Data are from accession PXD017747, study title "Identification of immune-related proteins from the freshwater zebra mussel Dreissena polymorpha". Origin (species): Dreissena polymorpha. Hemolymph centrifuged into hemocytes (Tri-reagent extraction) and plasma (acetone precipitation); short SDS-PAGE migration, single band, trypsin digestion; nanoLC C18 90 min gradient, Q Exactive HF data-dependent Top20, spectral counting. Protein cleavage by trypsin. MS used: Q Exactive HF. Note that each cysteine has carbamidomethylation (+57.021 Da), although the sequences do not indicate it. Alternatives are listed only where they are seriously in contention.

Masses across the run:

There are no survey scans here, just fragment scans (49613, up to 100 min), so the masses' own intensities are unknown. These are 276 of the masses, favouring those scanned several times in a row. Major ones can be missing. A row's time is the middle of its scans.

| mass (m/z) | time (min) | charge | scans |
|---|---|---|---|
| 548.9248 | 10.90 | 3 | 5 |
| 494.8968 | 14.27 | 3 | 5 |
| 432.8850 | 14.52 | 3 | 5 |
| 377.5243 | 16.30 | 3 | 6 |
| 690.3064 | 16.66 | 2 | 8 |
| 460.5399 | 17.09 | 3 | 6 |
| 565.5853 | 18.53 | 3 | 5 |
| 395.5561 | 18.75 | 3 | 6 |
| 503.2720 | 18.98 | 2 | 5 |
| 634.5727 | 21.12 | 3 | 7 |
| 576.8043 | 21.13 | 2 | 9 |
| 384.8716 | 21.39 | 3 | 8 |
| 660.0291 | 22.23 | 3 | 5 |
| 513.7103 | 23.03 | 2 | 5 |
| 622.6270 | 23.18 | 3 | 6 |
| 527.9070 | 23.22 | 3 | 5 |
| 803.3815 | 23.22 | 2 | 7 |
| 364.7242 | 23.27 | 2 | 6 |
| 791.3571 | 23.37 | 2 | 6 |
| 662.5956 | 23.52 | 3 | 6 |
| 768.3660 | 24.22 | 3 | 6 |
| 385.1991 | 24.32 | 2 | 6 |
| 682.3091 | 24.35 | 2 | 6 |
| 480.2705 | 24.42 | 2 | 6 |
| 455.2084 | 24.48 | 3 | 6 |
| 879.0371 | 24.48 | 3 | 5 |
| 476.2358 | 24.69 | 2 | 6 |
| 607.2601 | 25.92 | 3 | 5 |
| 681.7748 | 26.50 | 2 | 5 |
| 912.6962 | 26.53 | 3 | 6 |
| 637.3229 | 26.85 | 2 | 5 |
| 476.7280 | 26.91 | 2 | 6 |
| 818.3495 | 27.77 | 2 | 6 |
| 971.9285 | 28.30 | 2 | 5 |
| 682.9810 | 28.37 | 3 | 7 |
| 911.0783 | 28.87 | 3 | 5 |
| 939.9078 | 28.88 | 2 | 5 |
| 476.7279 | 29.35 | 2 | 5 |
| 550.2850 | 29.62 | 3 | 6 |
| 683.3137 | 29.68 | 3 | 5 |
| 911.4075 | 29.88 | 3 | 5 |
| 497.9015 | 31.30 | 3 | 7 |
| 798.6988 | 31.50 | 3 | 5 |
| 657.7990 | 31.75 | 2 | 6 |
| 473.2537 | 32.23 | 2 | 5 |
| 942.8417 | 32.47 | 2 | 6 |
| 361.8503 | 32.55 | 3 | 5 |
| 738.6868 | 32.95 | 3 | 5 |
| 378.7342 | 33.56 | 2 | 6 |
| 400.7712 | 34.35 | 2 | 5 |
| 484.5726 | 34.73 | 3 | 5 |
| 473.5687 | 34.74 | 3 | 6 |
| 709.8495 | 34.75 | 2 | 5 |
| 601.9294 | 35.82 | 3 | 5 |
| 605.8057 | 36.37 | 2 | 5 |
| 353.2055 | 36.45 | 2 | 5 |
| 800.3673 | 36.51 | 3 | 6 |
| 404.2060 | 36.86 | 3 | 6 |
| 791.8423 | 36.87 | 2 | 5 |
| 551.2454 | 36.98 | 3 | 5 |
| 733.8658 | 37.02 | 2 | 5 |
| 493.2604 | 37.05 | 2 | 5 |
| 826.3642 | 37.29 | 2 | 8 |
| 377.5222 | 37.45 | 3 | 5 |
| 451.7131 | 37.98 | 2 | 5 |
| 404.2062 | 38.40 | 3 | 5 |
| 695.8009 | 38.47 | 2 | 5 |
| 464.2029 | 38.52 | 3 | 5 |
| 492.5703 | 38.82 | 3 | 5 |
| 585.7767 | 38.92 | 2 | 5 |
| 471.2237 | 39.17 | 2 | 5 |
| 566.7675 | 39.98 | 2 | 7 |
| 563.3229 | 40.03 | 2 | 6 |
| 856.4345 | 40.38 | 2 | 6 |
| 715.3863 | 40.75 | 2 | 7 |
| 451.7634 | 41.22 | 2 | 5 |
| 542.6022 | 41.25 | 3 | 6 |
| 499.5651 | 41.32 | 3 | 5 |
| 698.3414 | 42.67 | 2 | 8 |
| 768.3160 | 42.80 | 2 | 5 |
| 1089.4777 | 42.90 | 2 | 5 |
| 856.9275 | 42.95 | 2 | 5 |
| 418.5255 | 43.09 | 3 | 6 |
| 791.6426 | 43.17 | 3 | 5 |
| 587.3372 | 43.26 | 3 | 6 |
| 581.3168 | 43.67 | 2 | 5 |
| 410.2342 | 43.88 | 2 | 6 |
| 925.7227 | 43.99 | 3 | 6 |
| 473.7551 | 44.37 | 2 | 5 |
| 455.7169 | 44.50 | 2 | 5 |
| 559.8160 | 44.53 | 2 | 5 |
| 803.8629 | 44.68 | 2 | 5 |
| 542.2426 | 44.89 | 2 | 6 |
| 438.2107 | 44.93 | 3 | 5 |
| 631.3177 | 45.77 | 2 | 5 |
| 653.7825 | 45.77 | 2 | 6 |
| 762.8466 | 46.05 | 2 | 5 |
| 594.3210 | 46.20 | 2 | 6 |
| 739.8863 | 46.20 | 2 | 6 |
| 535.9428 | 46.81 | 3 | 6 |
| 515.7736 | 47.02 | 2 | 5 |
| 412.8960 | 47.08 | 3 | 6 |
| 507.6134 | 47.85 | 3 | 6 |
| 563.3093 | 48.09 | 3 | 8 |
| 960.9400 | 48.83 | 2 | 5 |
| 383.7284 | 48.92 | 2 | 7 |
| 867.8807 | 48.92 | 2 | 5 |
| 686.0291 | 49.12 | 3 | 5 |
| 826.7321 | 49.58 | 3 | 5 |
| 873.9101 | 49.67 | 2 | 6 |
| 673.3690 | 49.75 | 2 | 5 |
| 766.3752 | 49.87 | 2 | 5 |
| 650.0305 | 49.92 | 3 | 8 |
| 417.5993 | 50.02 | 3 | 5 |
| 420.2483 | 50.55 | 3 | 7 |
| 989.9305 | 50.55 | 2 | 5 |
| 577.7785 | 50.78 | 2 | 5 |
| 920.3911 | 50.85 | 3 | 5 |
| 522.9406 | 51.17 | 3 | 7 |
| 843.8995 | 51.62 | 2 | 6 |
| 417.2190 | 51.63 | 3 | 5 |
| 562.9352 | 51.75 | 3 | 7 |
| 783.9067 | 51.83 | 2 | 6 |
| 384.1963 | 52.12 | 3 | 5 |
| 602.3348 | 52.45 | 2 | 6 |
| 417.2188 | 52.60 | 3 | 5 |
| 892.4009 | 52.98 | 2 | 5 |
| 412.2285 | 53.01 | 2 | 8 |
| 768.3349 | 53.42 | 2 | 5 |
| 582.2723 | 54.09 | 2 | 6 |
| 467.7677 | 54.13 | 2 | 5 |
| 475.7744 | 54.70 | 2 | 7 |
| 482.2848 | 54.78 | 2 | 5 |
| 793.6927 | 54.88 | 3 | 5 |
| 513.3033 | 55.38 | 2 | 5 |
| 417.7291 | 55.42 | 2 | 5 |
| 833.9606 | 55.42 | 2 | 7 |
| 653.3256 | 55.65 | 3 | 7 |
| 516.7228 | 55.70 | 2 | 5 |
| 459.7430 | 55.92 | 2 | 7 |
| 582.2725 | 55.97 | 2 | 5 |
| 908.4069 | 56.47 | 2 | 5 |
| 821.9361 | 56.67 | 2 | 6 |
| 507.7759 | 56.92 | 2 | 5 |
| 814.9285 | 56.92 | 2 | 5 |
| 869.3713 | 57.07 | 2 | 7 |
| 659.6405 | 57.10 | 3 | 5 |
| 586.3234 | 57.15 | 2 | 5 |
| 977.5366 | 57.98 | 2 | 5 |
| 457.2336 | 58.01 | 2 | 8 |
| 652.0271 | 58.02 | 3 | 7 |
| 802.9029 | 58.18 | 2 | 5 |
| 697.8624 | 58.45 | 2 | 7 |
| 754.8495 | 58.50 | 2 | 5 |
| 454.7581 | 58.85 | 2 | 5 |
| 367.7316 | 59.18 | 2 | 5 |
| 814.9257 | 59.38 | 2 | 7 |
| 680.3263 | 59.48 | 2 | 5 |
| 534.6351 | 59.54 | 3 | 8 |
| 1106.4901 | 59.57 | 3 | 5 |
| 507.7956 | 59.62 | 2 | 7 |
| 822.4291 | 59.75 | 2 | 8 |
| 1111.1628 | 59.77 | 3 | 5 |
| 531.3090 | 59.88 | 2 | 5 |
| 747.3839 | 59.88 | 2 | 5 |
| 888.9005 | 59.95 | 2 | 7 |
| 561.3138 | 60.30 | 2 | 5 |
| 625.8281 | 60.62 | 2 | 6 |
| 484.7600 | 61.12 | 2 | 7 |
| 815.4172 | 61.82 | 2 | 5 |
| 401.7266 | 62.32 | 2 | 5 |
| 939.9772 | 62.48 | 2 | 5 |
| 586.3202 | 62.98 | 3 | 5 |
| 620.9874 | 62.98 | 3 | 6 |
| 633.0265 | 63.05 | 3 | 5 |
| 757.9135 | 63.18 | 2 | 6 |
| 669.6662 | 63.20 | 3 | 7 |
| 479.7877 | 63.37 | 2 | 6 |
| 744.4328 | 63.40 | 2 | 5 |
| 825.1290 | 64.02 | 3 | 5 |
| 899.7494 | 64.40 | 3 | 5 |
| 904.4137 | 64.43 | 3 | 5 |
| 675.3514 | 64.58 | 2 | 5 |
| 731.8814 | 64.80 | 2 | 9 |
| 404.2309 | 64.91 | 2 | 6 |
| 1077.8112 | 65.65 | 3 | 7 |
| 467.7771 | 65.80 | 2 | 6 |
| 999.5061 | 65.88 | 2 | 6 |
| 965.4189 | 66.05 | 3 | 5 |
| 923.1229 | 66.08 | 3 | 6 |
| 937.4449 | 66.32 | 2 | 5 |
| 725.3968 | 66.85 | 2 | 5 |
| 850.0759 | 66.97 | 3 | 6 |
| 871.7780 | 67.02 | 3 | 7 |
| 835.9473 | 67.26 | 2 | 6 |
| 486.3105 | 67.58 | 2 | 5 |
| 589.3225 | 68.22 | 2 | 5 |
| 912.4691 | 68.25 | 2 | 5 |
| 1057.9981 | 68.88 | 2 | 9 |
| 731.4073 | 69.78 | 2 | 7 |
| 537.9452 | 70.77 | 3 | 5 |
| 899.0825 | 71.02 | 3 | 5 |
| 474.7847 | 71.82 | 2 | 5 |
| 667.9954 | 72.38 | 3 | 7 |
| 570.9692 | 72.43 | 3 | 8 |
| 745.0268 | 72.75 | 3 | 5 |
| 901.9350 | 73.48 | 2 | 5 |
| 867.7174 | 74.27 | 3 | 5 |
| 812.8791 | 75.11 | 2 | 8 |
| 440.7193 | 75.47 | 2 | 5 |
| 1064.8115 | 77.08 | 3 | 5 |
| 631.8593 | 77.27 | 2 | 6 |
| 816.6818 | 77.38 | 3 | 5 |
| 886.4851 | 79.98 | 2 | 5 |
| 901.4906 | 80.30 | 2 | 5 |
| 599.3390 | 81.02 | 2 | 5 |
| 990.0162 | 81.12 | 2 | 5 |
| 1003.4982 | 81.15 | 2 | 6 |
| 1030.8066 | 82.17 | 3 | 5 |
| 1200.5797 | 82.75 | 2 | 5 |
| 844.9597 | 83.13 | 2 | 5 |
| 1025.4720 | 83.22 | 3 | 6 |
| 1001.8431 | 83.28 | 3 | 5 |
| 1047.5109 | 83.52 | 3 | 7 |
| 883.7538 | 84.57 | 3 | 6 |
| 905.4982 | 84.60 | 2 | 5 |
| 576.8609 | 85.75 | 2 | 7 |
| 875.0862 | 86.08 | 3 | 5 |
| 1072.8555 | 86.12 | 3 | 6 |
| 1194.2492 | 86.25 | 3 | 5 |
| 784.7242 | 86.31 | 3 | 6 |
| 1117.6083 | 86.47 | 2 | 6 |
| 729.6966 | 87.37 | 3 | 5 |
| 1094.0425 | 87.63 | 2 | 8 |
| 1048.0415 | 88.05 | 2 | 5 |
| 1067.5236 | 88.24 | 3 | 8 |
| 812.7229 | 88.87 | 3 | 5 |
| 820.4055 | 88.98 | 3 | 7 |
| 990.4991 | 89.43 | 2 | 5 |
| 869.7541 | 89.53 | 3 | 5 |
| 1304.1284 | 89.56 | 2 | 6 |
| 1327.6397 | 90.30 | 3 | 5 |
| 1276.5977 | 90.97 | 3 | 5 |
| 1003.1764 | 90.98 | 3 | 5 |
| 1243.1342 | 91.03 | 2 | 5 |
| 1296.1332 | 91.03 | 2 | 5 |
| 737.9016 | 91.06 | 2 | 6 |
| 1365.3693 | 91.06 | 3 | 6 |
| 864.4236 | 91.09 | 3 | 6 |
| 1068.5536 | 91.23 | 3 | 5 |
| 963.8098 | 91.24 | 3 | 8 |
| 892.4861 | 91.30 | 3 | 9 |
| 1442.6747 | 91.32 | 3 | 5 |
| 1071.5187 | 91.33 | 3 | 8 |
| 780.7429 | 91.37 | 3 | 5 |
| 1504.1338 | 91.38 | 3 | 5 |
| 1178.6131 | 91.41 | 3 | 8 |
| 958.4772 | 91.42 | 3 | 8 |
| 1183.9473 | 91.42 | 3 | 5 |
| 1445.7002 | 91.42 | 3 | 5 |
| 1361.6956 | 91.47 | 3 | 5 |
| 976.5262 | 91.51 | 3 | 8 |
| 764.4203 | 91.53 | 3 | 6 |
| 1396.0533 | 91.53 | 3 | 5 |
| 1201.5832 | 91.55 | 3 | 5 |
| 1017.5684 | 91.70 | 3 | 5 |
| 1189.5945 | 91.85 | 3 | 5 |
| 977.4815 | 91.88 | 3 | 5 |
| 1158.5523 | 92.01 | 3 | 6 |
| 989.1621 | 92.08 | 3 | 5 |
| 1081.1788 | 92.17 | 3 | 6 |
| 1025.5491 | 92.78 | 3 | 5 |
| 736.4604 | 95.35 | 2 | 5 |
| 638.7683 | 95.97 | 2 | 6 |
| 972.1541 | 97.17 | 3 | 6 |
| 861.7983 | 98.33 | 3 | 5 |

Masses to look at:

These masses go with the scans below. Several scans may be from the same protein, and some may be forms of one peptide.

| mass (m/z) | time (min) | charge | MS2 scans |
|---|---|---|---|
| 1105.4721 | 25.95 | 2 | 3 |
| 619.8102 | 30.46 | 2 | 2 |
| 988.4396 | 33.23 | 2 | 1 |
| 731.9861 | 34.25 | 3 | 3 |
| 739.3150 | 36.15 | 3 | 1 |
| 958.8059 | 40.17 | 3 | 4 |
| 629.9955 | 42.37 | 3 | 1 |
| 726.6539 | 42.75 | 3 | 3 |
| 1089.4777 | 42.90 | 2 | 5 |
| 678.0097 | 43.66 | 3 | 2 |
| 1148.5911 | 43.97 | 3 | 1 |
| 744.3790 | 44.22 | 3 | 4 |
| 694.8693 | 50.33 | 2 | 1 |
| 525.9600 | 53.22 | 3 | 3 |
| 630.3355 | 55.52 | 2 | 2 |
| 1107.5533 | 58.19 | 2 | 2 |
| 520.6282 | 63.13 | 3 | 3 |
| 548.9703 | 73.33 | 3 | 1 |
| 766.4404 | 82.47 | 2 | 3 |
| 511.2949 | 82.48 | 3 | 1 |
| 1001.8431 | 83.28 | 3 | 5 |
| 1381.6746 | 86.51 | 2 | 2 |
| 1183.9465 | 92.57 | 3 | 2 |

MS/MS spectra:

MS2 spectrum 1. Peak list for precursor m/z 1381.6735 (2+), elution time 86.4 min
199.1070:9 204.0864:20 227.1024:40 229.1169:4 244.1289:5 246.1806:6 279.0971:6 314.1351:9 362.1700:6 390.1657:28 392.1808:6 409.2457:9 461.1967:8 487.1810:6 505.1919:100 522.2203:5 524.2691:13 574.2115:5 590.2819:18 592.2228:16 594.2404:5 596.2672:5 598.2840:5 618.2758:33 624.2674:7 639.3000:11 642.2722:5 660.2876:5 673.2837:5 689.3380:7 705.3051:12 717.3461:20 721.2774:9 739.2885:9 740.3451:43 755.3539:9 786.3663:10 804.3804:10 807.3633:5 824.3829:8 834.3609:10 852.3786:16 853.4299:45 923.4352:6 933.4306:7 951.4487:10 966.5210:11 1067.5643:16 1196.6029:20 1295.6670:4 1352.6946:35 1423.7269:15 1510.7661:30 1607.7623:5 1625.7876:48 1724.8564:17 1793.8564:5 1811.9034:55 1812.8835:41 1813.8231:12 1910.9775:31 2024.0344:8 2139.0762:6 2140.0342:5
Peak labels: y2 (246.1806), y3 (409.2457), y4 (524.2691), y5 (639.3000), y6 (740.3451), y7 (853.4299), y8 (966.5210), y9 (1067.5643), y10 (1196.6029), y11 (1295.6670), y12 (1352.6946), y13 (1423.7269), y14 (1510.7661), y15 (1625.7876), y16 (1724.8564), y17 (1811.9034), y18 (1910.9775), y19 (2024.0344), y20 (2139.0762), b4 (461.1967), b5 (624.2674), b6 (739.2885), b7 (852.3786), b8 (951.4487), y15-H2O (1607.7623), y15-H2O++ (804.3804), y17-H2O (1793.8564), b6-H2O (721.2774), b7-H2O (834.3609), b8-H2O (933.4306), a5 (596.2672), a7 (824.3829), internal-PE-CO (199.1070), internal-PE (227.1024), internal-DI (229.1169), internal-YD (279.0971), internal-SPE (314.1351), internal-PEY (390.1657), internal-YDI (392.1808), internal-PEYD (505.1919), internal-PEYDI (618.2758), internal-PEYDIV (717.3461)
Sequence: FSPEYDIVSVDSAGVETIITDDYVK (0.99)
From: Uncharacterized protein (DPMN_108715, A0A9D4K9F4)

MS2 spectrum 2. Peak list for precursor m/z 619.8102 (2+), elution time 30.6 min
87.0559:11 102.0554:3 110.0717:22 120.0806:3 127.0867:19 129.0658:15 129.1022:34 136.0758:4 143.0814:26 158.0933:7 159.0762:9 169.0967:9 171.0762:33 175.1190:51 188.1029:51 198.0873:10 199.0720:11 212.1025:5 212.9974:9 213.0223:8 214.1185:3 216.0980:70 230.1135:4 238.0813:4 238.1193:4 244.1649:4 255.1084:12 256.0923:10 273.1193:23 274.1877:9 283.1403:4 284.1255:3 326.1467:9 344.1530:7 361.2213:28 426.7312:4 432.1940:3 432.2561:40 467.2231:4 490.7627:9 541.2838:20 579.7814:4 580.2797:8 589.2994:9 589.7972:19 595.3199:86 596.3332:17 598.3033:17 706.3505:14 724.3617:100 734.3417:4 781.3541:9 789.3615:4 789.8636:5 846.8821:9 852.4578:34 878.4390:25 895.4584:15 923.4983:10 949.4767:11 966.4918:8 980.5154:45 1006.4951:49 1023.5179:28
Peak labels: y1 (175.1190), y2 (274.1877), y3 (361.2213), y4 (432.2561), y5 (595.3199), y6 (724.3617), y7 (895.4584), y8 (966.4918), y9 (1023.5179), b2 (216.0980), b3 (273.1193), b4 (344.1530), y1-NH3 (158.0933), y6-H2O (706.3505), y7-NH3 (878.4390), y8-NH3 (949.4767), y9-NH3 (1006.4951), b2-H2O (198.0873), b2-NH3 (199.0720), b3-H2O (255.1084), b3-NH3 (256.0923), b4-H2O (326.1467), a1 (87.0559), a2 (188.1029), internal-GA (129.0658), internal-TG (159.0762), internal-TGA-H2O (212.1025), internal-TGA (230.1135), immonium E (102.0554), immonium Y (136.0758)
Sequence: NTGAK[Carbamyl]EYASVR (0.90)
From: Uncharacterized protein (DPMN_108715, A0A9D4K9F4)

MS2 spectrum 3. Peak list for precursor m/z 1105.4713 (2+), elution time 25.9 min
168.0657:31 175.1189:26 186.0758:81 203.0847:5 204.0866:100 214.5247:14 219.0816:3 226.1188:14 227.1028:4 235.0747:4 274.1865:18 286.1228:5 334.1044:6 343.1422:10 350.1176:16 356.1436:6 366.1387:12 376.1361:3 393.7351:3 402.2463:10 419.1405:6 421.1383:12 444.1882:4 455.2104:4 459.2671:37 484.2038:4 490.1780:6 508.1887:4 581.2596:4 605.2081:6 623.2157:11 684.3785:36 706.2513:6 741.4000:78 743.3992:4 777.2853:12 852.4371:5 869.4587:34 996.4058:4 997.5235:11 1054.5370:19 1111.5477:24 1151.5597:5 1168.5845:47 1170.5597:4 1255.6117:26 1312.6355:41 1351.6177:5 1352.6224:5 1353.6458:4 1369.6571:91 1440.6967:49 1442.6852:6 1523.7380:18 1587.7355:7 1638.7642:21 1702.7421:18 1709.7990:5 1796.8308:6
Peak labels: y1 (175.1189), y2 (274.1865), y3 (402.2463), y4 (459.2671), y6 (684.3785), y7 (741.4000), y8 (869.4587), y9 (997.5235), y10 (1054.5370), y12 (1168.5845), y13 (1255.6117), y14 (1312.6355), y15 (1369.6571), y16 (1440.6967), y17 (1587.7355), y18 (1702.7421), b2 (203.0847), b3 (350.1176), b5 (508.1887), b6 (623.2157), y8-NH3 (852.4371), y12-NH3 (1151.5597), y15-NH3 (1352.6224), y17-CH4SO (1523.7380), y18-CH4SO (1638.7642), y19-CH4SO (1709.7990), y20-CH4SO (1796.8308), b3-CH4SO (286.1228), b4-H2O (419.1405), b5-CH4SO (444.1882), b5-H2O (490.1780), b6-H2O (605.2081), b7-CH4SO (706.2513), b8-CH4SO (777.2853), internal-AM[Oxidation] (219.0816), internal-PQ (226.1188), internal-M[Oxidation]S (235.0747), internal-ADM[Oxidation] (334.1044), internal-M[Oxidation]SAD (421.1383)
Sequence: MAM[Oxidation]SADM[Oxidation]AGGSGGGQQGPQGQVR (0.85) or M[Oxidation]AMSADM[Oxidation]AGGSGGGQQGPQGQVR (0.10)
The doubt is over which residue is modified.
From: Uncharacterized protein (DPMN_108715, A0A9D4K9F4)

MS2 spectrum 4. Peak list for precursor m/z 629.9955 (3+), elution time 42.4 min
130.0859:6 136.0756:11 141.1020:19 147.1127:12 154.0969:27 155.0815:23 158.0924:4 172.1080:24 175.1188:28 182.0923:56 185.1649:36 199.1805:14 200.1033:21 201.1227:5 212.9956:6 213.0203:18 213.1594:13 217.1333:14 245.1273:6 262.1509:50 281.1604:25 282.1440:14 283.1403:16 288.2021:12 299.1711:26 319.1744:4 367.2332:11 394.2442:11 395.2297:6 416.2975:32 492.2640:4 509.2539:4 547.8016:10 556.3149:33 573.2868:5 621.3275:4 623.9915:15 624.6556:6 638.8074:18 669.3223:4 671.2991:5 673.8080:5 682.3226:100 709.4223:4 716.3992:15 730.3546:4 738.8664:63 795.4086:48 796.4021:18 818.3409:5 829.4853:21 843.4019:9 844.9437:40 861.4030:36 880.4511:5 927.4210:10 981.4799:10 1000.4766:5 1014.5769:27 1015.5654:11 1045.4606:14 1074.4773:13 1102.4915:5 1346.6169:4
Peak labels: y1 (175.1188), y2 (262.1509), y8 (861.4030), y9++ (509.2539), y10++ (573.2868), y11++ (638.8074), y12++ (682.3226), y13++ (738.8664), y14++ (795.4086), y15++ (844.9437), y16++ (880.4511), b2 (200.1033), b3 (299.1711), y1-NH3 (158.0924), y2-NH3 (245.1273), y8-H2O (843.4019), y9-NH3 (1000.4766), y12-NH3 (1346.6169), y12-NH3++ (673.8080), y13-NH3++ (730.3546), b2-H2O (182.0923), b3-H2O (281.1604), b3-NH3 (282.1440), b4-H2O (394.2442), b4-NH3 (395.2297), a2 (172.1080), prec-H2O+++ (623.9915), internal-PG (155.0815), internal-VL-CO (185.1649), internal-IS (201.1227), internal-VL (213.1594)
Sequence: QAVLISMQRPGSQTESR (0.99)
From: Uncharacterized protein (DPMN_108715, A0A9D4K9F4)

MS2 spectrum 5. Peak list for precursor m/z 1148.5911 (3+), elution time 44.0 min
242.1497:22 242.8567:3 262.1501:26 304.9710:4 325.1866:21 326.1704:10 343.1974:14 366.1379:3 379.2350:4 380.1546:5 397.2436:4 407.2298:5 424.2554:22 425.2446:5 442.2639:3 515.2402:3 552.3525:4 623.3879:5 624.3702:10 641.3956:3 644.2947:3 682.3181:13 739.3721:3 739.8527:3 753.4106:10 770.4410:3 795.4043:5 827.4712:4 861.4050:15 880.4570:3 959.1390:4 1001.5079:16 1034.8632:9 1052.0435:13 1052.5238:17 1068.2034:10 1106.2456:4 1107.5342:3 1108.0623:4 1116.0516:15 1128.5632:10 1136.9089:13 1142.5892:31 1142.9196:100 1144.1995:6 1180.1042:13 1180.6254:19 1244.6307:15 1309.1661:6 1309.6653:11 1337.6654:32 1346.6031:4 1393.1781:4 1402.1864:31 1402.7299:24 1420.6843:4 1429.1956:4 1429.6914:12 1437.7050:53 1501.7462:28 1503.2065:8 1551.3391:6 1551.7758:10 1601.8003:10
Against scan 4, the neutral mass is about 1555.79 Da heavier. Recurring here: that scan's y2, y8, y12++, y14++ and y16++.
Peak labels: y2 (262.1501), y8 (861.4050), y12++ (682.3181), y14++ (795.4043), y16++ (880.4570), y18++ (1001.5079), y19++ (1052.0435), y20++ (1116.0516), y21++ (1180.1042), y22++ (1244.6307), y23++ (1309.1661), y24++ (1337.6654), y25++ (1402.1864), y26++ (1437.7050), y27++ (1501.7462), y29++ (1601.8003), y29+++ (1068.2034), b2 (242.1497), b3 (343.1974), b4 (442.2639), b6 (641.3956), b7 (770.4410), b8 (827.4712), y12-NH3 (1346.6031), y20-NH3++ (1107.5342), y25-H2O++ (1393.1781), y26-NH3++ (1429.1956), b3-H2O (325.1866), b3-NH3 (326.1704), b4-H2O (424.2554), b4-NH3 (425.2446), b5-H2O (552.3525), b6-H2O (623.3879), b6-NH3 (624.3702), b7-NH3 (753.4106), prec-H2O+++ (1142.5892), prec-NH3+++ (1142.9196), y23++ M+1 (1309.6653), y26-NH3++ M+1 (1429.6914)
Sequence: QLTVKAEGEEKQTNQAVLISMQRPGSQTESR (0.99)
From: Uncharacterized protein (DPMN_108715, A0A9D4K9F4)

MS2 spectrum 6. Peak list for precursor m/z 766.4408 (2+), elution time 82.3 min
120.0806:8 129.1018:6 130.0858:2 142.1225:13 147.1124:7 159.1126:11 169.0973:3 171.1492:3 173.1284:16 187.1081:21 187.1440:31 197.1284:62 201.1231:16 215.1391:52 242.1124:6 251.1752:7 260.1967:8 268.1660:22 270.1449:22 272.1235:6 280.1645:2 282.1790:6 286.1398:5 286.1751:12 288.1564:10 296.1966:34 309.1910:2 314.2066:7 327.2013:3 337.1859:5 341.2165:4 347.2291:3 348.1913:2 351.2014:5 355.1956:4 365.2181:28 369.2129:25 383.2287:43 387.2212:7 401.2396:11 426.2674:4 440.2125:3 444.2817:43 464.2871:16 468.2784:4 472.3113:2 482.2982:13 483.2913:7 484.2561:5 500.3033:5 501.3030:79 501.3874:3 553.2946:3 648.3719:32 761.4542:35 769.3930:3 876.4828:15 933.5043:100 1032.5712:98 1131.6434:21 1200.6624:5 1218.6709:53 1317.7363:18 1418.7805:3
Peak labels: y1 (147.1124), y2 (260.1967), y3 (347.2291), y4 (444.2817), y5 (501.3030), y6 (648.3719), y7 (761.4542), y8 (876.4828), y9 (933.5043), y10 (1032.5712), y11 (1131.6434), y12 (1218.6709), y13 (1317.7363), y14 (1418.7805), b2 (215.1391), b3 (314.2066), b4 (401.2396), b5 (500.3033), y1-H2O (129.1018), y1-NH3 (130.0858), y4-H2O (426.2674), y5-H2O (483.2913), y12-H2O (1200.6624), b2-H2O (197.1284), b3-H2O (296.1966), b4-H2O (383.2287), b5-H2O (482.2982), a2 (187.1440), a5 (472.3113), internal-VS-CO (159.1126), internal-VS-H2O (169.0973), internal-TV-CO (173.1284), internal-VS (187.1081), internal-TV (201.1231), internal-GPS (242.1124), internal-VSV-H2O (268.1660), internal-TVS-H2O (270.1449), internal-VGD (272.1235), internal-GDL (286.1398), internal-VSV (286.1751), internal-TVS (288.1564), internal-GPSL (355.1956), internal-TVSV (387.2212), immonium F (120.0806)
Sequence: ITVSVVGDLFGPSLK (0.99)
From: Uncharacterized protein (DPMN_108715, A0A9D4K9F4)

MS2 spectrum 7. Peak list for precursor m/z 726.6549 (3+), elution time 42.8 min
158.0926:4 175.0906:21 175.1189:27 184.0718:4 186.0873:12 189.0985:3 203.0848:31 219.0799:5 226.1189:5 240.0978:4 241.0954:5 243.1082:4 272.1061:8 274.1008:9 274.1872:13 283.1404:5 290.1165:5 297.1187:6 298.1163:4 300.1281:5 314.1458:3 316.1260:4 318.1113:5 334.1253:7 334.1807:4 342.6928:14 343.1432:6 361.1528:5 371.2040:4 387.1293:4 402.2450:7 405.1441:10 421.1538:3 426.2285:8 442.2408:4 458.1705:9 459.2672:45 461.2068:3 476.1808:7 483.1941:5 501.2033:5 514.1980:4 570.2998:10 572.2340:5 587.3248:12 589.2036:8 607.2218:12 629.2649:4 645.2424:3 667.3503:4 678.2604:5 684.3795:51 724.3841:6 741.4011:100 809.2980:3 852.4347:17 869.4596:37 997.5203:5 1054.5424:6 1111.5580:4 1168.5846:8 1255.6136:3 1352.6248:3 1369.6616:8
Relative to scan 3, the neutral mass is about 31.99 Da lighter. Shared peaks include that scan's y6, y7, y8, y9, y10, y12, y13 and y15.
Peak labels: y1 (175.1189), y2 (274.1872), y3 (402.2450), y4 (459.2672), y5 (587.3248), y6 (684.3795), y6++ (342.6928), y7 (741.4011), y7++ (371.2040), y8 (869.4596), y9 (997.5203), y10 (1054.5424), y11 (1111.5580), y12 (1168.5846), y13 (1255.6136), y15 (1369.6616), b2 (203.0848), b3 (334.1253), b4 (421.1538), b6 (607.2218), b8 (809.2980), y1-NH3 (158.0926), y4-NH3 (442.2408), y5-NH3 (570.2998), y6-NH3 (667.3503), y6-NH3++ (334.1807), y8-NH3 (852.4347), y15-NH3 (1352.6248), a2 (175.0906), internal-GQ (186.0873), internal-MS (219.0799), internal-PQ (226.1189), internal-GGQ (243.1082), internal-AMS-H2O (272.1061), internal-SAD (274.1008), internal-QGP (283.1404), internal-AMS (290.1165), internal-GGGQ (300.1281), internal-GQQ (314.1458), internal-ADM (318.1113), internal-AMSA (361.1528), internal-MSAD (405.1441)
Sequence: MAMSADMAGGSGGGQQGPQGQVR (0.99)
From: Uncharacterized protein (DPMN_108715, A0A9D4K9F4)

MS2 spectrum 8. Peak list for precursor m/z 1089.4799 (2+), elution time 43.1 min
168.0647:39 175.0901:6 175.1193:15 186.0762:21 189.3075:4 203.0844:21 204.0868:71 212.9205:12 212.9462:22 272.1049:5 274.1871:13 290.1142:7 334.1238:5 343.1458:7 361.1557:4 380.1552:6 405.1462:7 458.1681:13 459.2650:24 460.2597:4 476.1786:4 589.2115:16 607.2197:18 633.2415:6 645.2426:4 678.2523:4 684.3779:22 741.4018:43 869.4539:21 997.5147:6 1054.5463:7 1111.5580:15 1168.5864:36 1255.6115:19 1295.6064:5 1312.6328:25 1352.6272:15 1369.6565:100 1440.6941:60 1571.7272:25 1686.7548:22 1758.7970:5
Same neutral mass as scan 7, in a different charge state and at about the same time. Shared peaks include scan 7's y7, y8, y9, y10, y11, y12, y13 and y15.
Peak labels: y1 (175.1193), y2 (274.1871), y4 (459.2650), y6 (684.3779), y7 (741.4018), y8 (869.4539), y9 (997.5147), y10 (1054.5463), y11 (1111.5580), y12 (1168.5864), y13 (1255.6115), y14 (1312.6328), y15 (1369.6565), y16 (1440.6941), y17 (1571.7272), y18 (1686.7548), b2 (203.0844), b3 (334.1238), b6 (607.2197), y14-NH3 (1295.6064), y15-NH3 (1352.6272), b6-H2O (589.2115), a2 (175.0901), internal-AMS-H2O (272.1049), internal-AMS (290.1142), internal-AMSA (361.1557), internal-MSAD (405.1462)
Sequence: MAMSADMAGGSGGGQQGPQGQVR (0.99)
From: Uncharacterized protein (DPMN_108715, A0A9D4K9F4)

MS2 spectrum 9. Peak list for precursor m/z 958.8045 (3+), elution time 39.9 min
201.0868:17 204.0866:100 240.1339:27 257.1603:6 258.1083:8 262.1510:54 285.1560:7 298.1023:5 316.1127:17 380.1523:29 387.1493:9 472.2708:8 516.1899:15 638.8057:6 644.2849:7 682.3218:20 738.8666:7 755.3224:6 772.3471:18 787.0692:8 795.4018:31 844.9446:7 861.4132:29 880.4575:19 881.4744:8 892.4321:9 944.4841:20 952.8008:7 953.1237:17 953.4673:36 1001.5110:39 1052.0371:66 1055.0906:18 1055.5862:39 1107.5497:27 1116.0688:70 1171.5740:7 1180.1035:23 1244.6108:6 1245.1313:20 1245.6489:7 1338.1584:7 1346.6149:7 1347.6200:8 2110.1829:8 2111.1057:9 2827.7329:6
Compared with scan 5, the neutral mass is about 569.36 Da lighter. The peaks in common include scan 5's y12++, y14++, y16++, y18++, y19++, y20++, y21++ and y22++. Shifted by that mass: that scan's b7 to 201.0868 (b2 here), b8 to 258.1083 (b3 here).
Peak labels: y2 (262.1510), y8 (861.4132), y11++ (638.8057), y12++ (682.3218), y13++ (738.8666), y14++ (795.4018), y15++ (844.9446), y16++ (880.4575), y17++ (944.4841), y18++ (1001.5110), y19++ (1052.0371), y20++ (1116.0688), y21++ (1180.1035), y22++ (1244.6108), b2 (201.0868), b3 (258.1083), b4 (387.1493), b5 (516.1899), b6 (644.2849), b7 (772.3471), y12-NH3 (1346.6149), y20-NH3++ (1107.5497), b7-NH3 (755.3224), prec-H2O+++ (952.8008), prec-NH3+++ (953.1237), internal-KQ (257.1603), internal-EGE-H2O (298.1023), internal-EGE (316.1127), y12-NH3 M+1 (1347.6200)
Sequence: AEGEEKQTNQAVLISMQRPGSQTESR (0.99)
From: Uncharacterized protein (DPMN_108715, A0A9D4K9F4)

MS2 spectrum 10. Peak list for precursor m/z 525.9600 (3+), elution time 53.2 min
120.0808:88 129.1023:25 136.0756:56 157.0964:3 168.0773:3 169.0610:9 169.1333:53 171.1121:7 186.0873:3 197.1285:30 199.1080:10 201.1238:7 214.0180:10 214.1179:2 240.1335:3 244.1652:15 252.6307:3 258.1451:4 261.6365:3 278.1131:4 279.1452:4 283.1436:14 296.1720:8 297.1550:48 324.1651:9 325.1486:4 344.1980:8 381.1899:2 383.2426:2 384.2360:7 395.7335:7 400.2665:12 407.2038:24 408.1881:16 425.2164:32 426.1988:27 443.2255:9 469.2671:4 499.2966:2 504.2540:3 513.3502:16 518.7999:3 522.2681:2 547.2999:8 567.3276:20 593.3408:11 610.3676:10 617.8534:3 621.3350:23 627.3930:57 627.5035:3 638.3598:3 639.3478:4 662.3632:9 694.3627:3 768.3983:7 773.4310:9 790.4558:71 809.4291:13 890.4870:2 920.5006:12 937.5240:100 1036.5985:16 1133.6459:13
Peak labels: nothing assigned
Sequence: none found

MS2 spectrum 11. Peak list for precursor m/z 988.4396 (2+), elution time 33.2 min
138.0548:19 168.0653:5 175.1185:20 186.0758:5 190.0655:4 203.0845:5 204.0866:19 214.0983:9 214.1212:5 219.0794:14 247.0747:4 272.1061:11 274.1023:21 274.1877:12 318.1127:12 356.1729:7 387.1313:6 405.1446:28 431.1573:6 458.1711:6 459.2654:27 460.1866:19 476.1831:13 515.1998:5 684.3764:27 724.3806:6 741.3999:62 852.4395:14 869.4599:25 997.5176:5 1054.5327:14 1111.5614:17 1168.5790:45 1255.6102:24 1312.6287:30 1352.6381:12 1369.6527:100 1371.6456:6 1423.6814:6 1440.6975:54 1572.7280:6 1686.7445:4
Compared with scan 7, this peptide measures about 202.08 Da lighter. Shared peaks include that scan's y7, y8, y9, y10, y11, y12, y13 and y15. Moved by the same mass: scan 7's b4 to 219.0794 (b2 here), b6 to 405.1446 (b4 here).
Peak labels: y1 (175.1185), y2 (274.1877), y4 (459.2654), y6 (684.3764), y7 (741.3999), y8 (869.4599), y9 (997.5176), y10 (1054.5327), y11 (1111.5614), y12 (1168.5790), y13 (1255.6102), y14 (1312.6287), y15 (1369.6527), y16 (1440.6975), y18 (1686.7445), b2 (219.0794), b4 (405.1446), y7-NH3 (724.3806), y8-NH3 (852.4395), y15-NH3 (1352.6381), y16-NH3 (1423.6814), b3-H2O (272.1061), b4-H2O (387.1313), internal-MA (203.0845), internal-DM (247.0747), internal-SAD (274.1023), internal-ADM (318.1127)
Sequence: MSADMAGGSGGGQQGPQGQVR (0.99)
From: Uncharacterized protein (DPMN_108715, A0A9D4K9F4)

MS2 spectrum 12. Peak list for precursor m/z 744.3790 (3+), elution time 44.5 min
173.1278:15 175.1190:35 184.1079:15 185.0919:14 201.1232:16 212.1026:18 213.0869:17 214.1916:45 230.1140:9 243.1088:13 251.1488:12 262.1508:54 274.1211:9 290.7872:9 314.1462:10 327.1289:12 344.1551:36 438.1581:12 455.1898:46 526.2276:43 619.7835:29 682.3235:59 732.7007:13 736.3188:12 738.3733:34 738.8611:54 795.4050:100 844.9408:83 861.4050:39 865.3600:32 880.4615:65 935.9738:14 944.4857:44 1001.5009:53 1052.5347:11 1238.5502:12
Compared with scan 4, this peptide measures about 343.15 Da heavier. The peaks in common include scan 4's y1, y2, y8, y12++, y13++, y14++, y15++ and y16++.
Peak labels: y1 (175.1190), y2 (262.1508), y8 (861.4050), y12++ (682.3235), y13++ (738.8611), y14++ (795.4050), y15++ (844.9408), y16++ (880.4615), y17++ (944.4857), y18++ (1001.5009), b2 (230.1140), b3 (344.1551), y17-NH3++ (935.9738), b2-H2O (212.1026), b2-NH3 (213.0869), b3-NH3 (327.1289), b4-NH3 (455.1898), b5-NH3 (526.2276), prec-H2O+++ (738.3733), internal-IS-CO (173.1278), internal-IS (201.1232), internal-NQ (243.1088), internal-NQA (314.1462)
Sequence: QTNQAVLISMQRPGSQTESR (0.99)
From: Uncharacterized protein (DPMN_108715, A0A9D4K9F4)

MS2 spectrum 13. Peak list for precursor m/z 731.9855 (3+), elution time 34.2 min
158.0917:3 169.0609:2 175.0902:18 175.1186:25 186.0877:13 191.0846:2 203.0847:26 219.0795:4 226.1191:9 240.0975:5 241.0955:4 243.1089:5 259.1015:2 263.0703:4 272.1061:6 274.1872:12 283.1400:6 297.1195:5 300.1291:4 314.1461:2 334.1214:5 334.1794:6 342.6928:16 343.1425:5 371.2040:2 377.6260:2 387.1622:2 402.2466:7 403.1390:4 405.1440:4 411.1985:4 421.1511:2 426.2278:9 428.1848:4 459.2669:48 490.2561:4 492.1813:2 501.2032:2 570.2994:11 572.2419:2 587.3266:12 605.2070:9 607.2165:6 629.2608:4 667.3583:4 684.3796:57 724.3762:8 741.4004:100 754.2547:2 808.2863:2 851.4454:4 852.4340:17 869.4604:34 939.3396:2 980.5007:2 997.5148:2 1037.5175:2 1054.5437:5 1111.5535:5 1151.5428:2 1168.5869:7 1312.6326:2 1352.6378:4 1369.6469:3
Compared with scan 3, this peptide measures about 15.99 Da lighter. The peaks in common include that scan's y6, y7, y8, y9, y10, y12, y14 and y15. Moved by the same mass: scan 3's b3 to 334.1214, b6 to 607.2165.
Peak labels: y1 (175.1186), y2 (274.1872), y3 (402.2466), y4 (459.2669), y5 (587.3266), y6 (684.3796), y6++ (342.6928), y7 (741.4004), y7++ (371.2040), y8 (869.4604), y9 (997.5148), y10 (1054.5437), y11 (1111.5535), y12 (1168.5869), y14 (1312.6326), y15 (1369.6469), b2 (203.0847), b3 (334.1214), b4 (421.1511), b6 (607.2165), b7 (754.2547), b10 (939.3396), y1-NH3 (158.0917), y5-NH3 (570.2994), y6-NH3 (667.3583), y6-NH3++ (334.1794), y7-NH3 (724.3762), y8-NH3 (852.4340), y9-NH3 (980.5007), y10-NH3 (1037.5175), y12-NH3 (1151.5428), y15-NH3 (1352.6378), a2 (175.0902), internal-GQ (186.0877), internal-MS-CO (191.0846), internal-MS (219.0795), internal-PQ (226.1191), internal-GGQ (243.1089), internal-GGSG (259.1015), internal-DM[Oxidation] (263.0703), internal-QGP (283.1400), internal-GGGQ (300.1291), internal-GQQ (314.1461), internal-MSAD (405.1440), internal-QQGP (411.1985)
Sequence: MAMSADM[Oxidation]AGGSGGGQQGPQGQVR (0.98)
From: Uncharacterized protein (DPMN_108715, A0A9D4K9F4)

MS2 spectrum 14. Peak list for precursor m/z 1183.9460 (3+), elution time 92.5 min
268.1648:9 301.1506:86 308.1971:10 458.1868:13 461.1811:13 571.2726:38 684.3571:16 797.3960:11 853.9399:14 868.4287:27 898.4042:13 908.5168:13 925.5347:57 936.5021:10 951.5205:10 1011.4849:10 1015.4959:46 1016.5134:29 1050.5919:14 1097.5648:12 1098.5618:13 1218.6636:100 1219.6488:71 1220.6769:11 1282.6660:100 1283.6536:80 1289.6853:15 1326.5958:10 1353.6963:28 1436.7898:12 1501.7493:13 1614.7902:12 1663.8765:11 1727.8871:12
Peak labels: nothing assigned
Sequence: none found

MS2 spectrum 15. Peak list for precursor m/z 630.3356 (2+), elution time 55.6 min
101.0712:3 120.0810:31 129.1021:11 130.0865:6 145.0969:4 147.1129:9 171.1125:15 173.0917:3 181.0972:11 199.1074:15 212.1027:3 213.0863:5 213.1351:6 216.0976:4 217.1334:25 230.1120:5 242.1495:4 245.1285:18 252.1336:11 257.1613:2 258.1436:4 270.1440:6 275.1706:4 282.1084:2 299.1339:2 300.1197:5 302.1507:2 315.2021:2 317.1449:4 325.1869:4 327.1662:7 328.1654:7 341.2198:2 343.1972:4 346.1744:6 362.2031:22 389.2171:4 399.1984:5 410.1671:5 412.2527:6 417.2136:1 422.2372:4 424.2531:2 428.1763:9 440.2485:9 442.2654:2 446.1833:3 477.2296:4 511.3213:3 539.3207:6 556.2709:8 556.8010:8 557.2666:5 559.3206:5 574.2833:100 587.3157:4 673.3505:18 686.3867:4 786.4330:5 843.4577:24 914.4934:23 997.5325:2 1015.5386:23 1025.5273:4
Peak labels: y1 (147.1129), y2 (275.1706), y3 (362.2031), y4 (477.2296), y5 (574.2833), y6 (673.3505), y7 (786.4330), y8 (843.4577), y8++ (422.2372), y9 (914.4934), y10 (1015.5386), y11++ (556.8010), b2 (245.1285), b3 (346.1744), b4 (417.2136), b6 (587.3157), b7 (686.3867), y1-H2O (129.1021), y1-NH3 (130.0865), y2-H2O (257.1613), y2-NH3 (258.1436), y5-H2O (556.2709), y10-H2O (997.5325), b3-H2O (328.1654), b4-H2O (399.1984), a2 (217.1334), a4 (389.2171), a6 (559.3206), internal-TA-CO (145.0969), internal-GL (171.1125), internal-TA (173.0917), internal-PT-H2O (181.0972), internal-PT (199.1074), internal-TAG-H2O (212.1027), internal-PD (213.0863), internal-SQ (216.0976), internal-TAG (230.1120), internal-AGL (242.1495), internal-PTA-H2O (252.1336), internal-PTA (270.1440), internal-PDS-H2O (282.1084), internal-PDS (300.1197), internal-PTAG (327.1662), internal-AGLV (341.2198), internal-TAGL (343.1972), internal-PDSQ (428.1763), internal-PTAGL (440.2485), internal-PTAGLV (539.3207), immonium Q (101.0712), immonium F (120.0810)
Sequence: FPTAGLVPDSQK (0.99)
From: Uncharacterized protein (DPMN_108715, A0A9D4K9F4)

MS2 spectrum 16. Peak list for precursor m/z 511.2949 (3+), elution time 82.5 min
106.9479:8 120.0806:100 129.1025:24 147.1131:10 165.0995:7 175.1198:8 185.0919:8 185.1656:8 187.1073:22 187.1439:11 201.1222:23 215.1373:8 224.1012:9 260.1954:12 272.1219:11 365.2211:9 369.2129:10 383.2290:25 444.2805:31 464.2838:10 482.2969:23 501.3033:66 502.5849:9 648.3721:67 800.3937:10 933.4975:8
Same neutral mass as scan 6, in a different charge state and at about the same time. Shared peaks include that scan's b2, y1, y2, y4, y5, y6 and y9.
Peak labels: y1 (147.1131), y2 (260.1954), y4 (444.2805), y5 (501.3033), y6 (648.3721), y9 (933.4975), b2 (215.1373), y1-H2O (129.1025), b4-H2O (383.2290), b5-H2O (482.2969), a2 (187.1439), internal-PS (185.0919), internal-VS (187.1073), internal-TV (201.1222), internal-VGD (272.1219), immonium F (120.0806)
Sequence: ITVSVVGDLFGPSLK (0.99)
From: Uncharacterized protein (DPMN_108715, A0A9D4K9F4)

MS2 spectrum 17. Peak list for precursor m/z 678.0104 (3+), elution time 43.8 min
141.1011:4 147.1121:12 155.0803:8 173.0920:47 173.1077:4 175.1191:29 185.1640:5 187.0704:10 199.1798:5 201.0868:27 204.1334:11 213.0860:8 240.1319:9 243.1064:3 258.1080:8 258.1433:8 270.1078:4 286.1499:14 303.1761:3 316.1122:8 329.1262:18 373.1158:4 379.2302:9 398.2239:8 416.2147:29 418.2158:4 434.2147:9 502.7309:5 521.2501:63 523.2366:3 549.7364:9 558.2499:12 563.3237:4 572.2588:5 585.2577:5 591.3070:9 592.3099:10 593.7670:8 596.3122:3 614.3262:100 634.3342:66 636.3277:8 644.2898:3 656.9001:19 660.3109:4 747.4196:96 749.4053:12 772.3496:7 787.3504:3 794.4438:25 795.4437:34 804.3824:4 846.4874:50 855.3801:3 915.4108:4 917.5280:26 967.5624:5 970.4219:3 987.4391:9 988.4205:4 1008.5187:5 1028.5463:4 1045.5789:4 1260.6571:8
Against scan 9, this peptide measures about 842.38 Da lighter. The peaks in common include that scan's b2, b3, b6 and b7.
Peak labels: y1 (175.1191), y2 (303.1761), y3 (434.2147), y4 (521.2501), y5 (634.3342), y6 (747.4196), y7 (846.4874), y8 (917.5280), y9 (1045.5789), y11 (1260.6571), y15+++ (592.3099), b2 (201.0868), b3 (258.1080), b6 (644.2898), b7 (772.3496), b9 (987.4391), b10++ (558.2499), b11++ (593.7670), y2-NH3 (286.1499), y9-NH3 (1028.5463), b8-H2O (855.3801), b9-NH3 (970.4219), b10-NH3++ (549.7364), b11-NH3++ (585.2577), a2 (173.0920), internal-EG (187.0704), internal-EK-H2O (240.1319), internal-NQ (243.1064), internal-EK (258.1433), internal-EGE (316.1122)
Sequence: AEGEEKQTNQAVLISMQR (0.99)
From: Uncharacterized protein (DPMN_108715, A0A9D4K9F4)

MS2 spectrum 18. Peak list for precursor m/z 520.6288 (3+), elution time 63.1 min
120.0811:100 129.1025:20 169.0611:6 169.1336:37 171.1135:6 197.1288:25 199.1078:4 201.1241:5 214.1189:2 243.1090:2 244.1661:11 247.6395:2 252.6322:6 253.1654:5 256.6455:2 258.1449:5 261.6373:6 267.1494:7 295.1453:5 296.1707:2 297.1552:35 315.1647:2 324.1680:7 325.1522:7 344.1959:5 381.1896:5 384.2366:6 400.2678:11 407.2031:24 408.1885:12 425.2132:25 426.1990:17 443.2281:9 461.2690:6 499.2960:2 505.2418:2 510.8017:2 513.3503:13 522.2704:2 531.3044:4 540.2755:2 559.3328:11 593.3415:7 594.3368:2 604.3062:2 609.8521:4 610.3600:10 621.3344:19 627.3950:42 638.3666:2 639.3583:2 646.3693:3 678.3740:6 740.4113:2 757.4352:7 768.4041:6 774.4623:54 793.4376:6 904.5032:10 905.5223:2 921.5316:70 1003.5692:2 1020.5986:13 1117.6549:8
Peak labels: y2 (244.1661), y3 (400.2678), y4 (513.3503), y5 (627.3950), y6 (774.4623), y7 (921.5316), y7++ (461.2690), y8 (1020.5986), y8++ (510.8017), y9 (1117.6549), y9++ (559.3328), y10++ (609.8521), b3 (243.1090), b5 (443.2281), b6 (540.2755), y1-H2O (129.1025), y5-NH3 (610.3600), y6-NH3 (757.4352), y7-NH3 (904.5032), y8-NH3 (1003.5692), b2-NH3 (169.0611), b4-H2O (324.1680), b4-NH3 (325.1522), b5-H2O (425.2132), b5-NH3 (426.1990), b6-H2O (522.2704), b7-H2O (621.3344), b8-H2O (768.4041), internal-PV-CO (169.1336), internal-TP-CO (171.1135), internal-PV (197.1288), internal-TP (199.1078), internal-VT (201.1241), internal-GGV (214.1189), internal-GVT (258.1449), internal-FF-CO (267.1494), internal-FF (295.1453), internal-GGVT (315.1647), internal-PVF (344.1959), internal-NIR (384.2366), internal-FNIR (531.3044), immonium F (120.0811)
Sequence: QGGVTPVFFNIRPK (0.99)
From: Uncharacterized protein (DPMN_108715, A0A9D4K9F4)

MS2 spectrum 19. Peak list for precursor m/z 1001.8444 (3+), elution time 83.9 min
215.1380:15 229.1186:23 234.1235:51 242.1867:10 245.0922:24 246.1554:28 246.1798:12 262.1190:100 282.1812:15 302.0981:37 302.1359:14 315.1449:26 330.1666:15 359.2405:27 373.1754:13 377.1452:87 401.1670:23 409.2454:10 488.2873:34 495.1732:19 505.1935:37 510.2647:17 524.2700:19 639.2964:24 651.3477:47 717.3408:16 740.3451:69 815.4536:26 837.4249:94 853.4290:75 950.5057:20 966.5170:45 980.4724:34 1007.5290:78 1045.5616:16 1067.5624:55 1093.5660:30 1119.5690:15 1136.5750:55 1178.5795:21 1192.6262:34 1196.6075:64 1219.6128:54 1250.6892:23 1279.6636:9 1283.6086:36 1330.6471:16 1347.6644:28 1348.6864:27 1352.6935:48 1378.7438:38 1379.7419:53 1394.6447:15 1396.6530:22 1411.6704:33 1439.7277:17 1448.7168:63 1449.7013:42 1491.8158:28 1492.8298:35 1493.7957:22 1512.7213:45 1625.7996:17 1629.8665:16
Against scan 1, this peptide measures about 241.18 Da heavier. The peaks in common include that scan's y5, y6, y7, y8, y9, y10, y12 and y15. Shifted by that mass: that scan's b6 to 980.4724 (b8 here), b7 to 1093.5660 (b9 here), b8 to 1192.6262 (b10 here).
Peak labels: y2 (246.1798), y3 (409.2454), y4 (524.2700), y5 (639.2964), y6 (740.3451), y7 (853.4290), y8 (966.5170), y9 (1067.5624), y10 (1196.6075), y12 (1352.6935), y15 (1625.7996), b2 (242.1867), b8 (980.4724), b9 (1093.5660), b10 (1192.6262), b11 (1279.6636), b12 (1378.7438), y10-H2O (1178.5795), internal-SVD (302.1359), internal-VET (330.1666), internal-VDSA (373.1754), internal-TDDY (495.1732), internal-PEYD (505.1935), b12 M+1 (1379.7419)
Sequence: LKFSPEYDIVSVDSAGVETIITDDYVK (0.99)
From: Uncharacterized protein (DPMN_108715, A0A9D4K9F4)

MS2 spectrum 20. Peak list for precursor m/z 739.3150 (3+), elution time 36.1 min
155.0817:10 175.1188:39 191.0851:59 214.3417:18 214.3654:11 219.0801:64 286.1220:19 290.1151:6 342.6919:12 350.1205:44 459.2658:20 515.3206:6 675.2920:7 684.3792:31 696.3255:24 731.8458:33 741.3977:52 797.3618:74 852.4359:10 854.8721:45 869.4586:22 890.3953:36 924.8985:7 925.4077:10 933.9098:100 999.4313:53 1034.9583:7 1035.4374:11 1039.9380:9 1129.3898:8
Peak labels: nothing assigned
Sequence: no peptide assigned

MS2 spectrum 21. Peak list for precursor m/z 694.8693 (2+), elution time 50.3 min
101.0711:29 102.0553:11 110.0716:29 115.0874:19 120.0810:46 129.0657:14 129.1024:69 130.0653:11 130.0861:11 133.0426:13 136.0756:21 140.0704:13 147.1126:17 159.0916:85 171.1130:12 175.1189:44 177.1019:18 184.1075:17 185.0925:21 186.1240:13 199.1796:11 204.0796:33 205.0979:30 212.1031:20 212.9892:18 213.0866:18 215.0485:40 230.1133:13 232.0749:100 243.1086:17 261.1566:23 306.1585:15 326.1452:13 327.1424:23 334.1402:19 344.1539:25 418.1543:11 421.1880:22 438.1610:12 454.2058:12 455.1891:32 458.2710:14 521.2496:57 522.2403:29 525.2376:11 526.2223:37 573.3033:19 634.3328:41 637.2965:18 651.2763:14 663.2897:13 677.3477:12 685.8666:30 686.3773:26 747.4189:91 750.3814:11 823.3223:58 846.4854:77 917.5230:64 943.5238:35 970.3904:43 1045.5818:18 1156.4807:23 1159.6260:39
Relative to scan 17, the neutral mass is about 643.29 Da lighter. Recurring here: that scan's y1, y4, y5, y6, y7, y8 and y9. Shifted by that mass: scan 17's b9 to 344.1539 (b3 here).
Peak labels: y1 (175.1189), y4 (521.2496), y5 (634.3328), y6 (747.4189), y7 (846.4854), y8 (917.5230), y9 (1045.5818), y10 (1159.6260), b2 (230.1133), b3 (344.1539), b2-H2O (212.1031), b2-NH3 (213.0866), b3-H2O (326.1452), b4-H2O (454.2058), b4-NH3 (455.1891), b5-H2O (525.2376), b5-NH3 (526.2223), a1 (101.0711), prec-H2O++ (685.8666)
Sequence: QTNQAVLISMQR (0.99)
From: Uncharacterized protein (DPMN_108715, A0A9D4K9F4)

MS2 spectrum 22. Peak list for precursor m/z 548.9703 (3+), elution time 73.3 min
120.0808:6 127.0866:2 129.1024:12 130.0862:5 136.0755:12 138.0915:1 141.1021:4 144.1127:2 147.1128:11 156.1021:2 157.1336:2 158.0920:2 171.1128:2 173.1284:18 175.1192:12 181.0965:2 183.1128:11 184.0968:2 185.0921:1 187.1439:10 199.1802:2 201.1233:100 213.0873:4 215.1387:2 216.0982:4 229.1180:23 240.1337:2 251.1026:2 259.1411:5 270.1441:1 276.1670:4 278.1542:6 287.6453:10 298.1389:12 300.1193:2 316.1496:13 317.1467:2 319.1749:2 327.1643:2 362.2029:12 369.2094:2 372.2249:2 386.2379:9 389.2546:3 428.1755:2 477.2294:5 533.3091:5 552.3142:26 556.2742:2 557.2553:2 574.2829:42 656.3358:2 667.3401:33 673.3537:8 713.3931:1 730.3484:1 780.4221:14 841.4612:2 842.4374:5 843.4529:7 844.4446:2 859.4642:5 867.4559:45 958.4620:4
Compared with scan 15, the neutral mass is about 385.23 Da heavier. The peaks in common include scan 15's y1, y3, y4, y5, y6 and y8.
Peak labels: y1 (147.1128), y2++ (138.0915), y3 (362.2029), y4 (477.2294), y5 (574.2829), y5++ (287.6453), y6 (673.3537), y8 (843.4529), b2 (215.1387), b3 (386.2379), b4 (533.3091), b8 (859.4642), y1-H2O (129.1024), y1-NH3 (130.0862), y5-H2O (556.2742), y5-NH3 (557.2553), b3-NH3 (369.2094), b6-H2O (713.3931), b8-H2O (841.4612), b8-NH3 (842.4374), a2 (187.1439), internal-PTA (270.1441), internal-PDS (300.1193), internal-PTAG (327.1643), internal-PDSQ (428.1755), immonium F (120.0808)
Sequence: TIK[Carbamyl]FPTAGLVPDSQK (0.70) or [Carbamyl]-TIKFPTAGLVPDSQK (0.20)
The doubt is over which residue is modified.
From: Uncharacterized protein (DPMN_108715, A0A9D4K9F4)

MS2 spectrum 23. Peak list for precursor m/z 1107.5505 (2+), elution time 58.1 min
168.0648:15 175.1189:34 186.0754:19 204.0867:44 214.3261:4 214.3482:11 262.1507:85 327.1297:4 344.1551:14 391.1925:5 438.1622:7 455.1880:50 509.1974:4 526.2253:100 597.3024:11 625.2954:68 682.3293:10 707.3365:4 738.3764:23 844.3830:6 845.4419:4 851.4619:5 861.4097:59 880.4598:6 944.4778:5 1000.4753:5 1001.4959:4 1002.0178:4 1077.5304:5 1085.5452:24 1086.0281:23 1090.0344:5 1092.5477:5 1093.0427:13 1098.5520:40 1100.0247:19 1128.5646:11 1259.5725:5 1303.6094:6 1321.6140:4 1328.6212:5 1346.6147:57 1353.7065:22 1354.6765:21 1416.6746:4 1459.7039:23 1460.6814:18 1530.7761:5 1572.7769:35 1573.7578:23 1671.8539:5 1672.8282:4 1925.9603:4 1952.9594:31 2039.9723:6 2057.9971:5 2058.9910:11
Against scan 12, this peptide measures about 17.03 Da lighter. The peaks in common include that scan's y1, y2, y8, y12++, y16++, y17++ and y18++. Shifted by that mass: that scan's b3 to 327.1297.
Peak labels: y1 (175.1189), y2 (262.1507), y3 (391.1925), y6 (707.3365), y8 (861.4097), y12++ (682.3293), y16++ (880.4598), y17++ (944.4778), y18++ (1001.4959), b3 (327.1297), b4 (455.1880), b5 (526.2253), b6 (625.2954), b7 (738.3764), b8 (851.4619), b12 (1353.7065), b18 (1952.9594), b19 (2039.9723), y8-NH3 (844.3830), y9-NH3 (1000.4753), y11-NH3 (1259.5725), y12-NH3 (1346.6147), y13-NH3 (1459.7039), y14-NH3 (1572.7769), y15-NH3 (1671.8539), b4-NH3 (438.1622), b5-NH3 (509.1974), a6 (597.3024), prec-H2O++ (1098.5520), internal-TNQ (344.1551)
Sequence: [Gln->pyro-Glu]-QTNQAVLISMQRPGSQTESR (0.99)
From: Uncharacterized protein (DPMN_108715, A0A9D4K9F4)

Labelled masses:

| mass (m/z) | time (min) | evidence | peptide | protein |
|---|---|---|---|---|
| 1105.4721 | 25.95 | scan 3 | MAM[Oxidation]SADM[Oxidation]AGGSGGGQQGPQGQVR (site uncertain) | Uncharacterized protein (A0A9D4K9F4) |
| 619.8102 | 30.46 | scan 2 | NTGAK[Carbamyl]EYASVR | Uncharacterized protein (A0A9D4K9F4) |
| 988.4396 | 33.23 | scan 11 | MSADMAGGSGGGQQGPQGQVR | Uncharacterized protein (A0A9D4K9F4) |
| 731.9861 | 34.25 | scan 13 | MAMSADM[Oxidation]AGGSGGGQQGPQGQVR | Uncharacterized protein (A0A9D4K9F4) |
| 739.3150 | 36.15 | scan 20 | unknown | - |
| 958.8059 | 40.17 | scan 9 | AEGEEKQTNQAVLISMQRPGSQTESR | Uncharacterized protein (A0A9D4K9F4) |
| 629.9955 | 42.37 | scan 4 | QAVLISMQRPGSQTESR | Uncharacterized protein (A0A9D4K9F4) |
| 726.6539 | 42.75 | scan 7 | MAMSADMAGGSGGGQQGPQGQVR | Uncharacterized protein (A0A9D4K9F4) |
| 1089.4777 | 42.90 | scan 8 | MAMSADMAGGSGGGQQGPQGQVR | Uncharacterized protein (A0A9D4K9F4) |
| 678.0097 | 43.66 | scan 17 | AEGEEKQTNQAVLISMQR | Uncharacterized protein (A0A9D4K9F4) |
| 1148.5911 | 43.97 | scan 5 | QLTVKAEGEEKQTNQAVLISMQRPGSQTESR | Uncharacterized protein (A0A9D4K9F4) |
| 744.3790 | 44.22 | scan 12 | QTNQAVLISMQRPGSQTESR | Uncharacterized protein (A0A9D4K9F4) |
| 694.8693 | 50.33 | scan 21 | QTNQAVLISMQR | Uncharacterized protein (A0A9D4K9F4) |
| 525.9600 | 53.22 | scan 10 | unknown | - |
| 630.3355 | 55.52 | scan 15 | FPTAGLVPDSQK | Uncharacterized protein (A0A9D4K9F4) |
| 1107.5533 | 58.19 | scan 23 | [Gln->pyro-Glu]-QTNQAVLISMQRPGSQTESR | Uncharacterized protein (A0A9D4K9F4) |
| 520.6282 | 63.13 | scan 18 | QGGVTPVFFNIRPK | Uncharacterized protein (A0A9D4K9F4) |
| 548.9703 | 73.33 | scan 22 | TIK[Carbamyl]FPTAGLVPDSQK (site uncertain) | Uncharacterized protein (A0A9D4K9F4) |
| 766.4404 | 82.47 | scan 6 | ITVSVVGDLFGPSLK | Uncharacterized protein (A0A9D4K9F4) |
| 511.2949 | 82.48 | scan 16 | ITVSVVGDLFGPSLK | Uncharacterized protein (A0A9D4K9F4) |
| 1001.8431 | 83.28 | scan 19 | LKFSPEYDIVSVDSAGVETIITDDYVK | Uncharacterized protein (A0A9D4K9F4) |
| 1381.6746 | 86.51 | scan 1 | FSPEYDIVSVDSAGVETIITDDYVK | Uncharacterized protein (A0A9D4K9F4) |
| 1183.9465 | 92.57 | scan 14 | unknown | - |

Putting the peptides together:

- Scans 1, 2, 3, 4, 5, 6, 7, 8, 9, 11, 12, 13, 15, 16, 17, 18, 19, 21, 22 and 23: 15 peptides of Uncharacterized protein (DPMN_108715, A0A9D4K9F4). These scans cover residues 729-751, 838-875, 881-894 and 920-980 of its 1146 residues.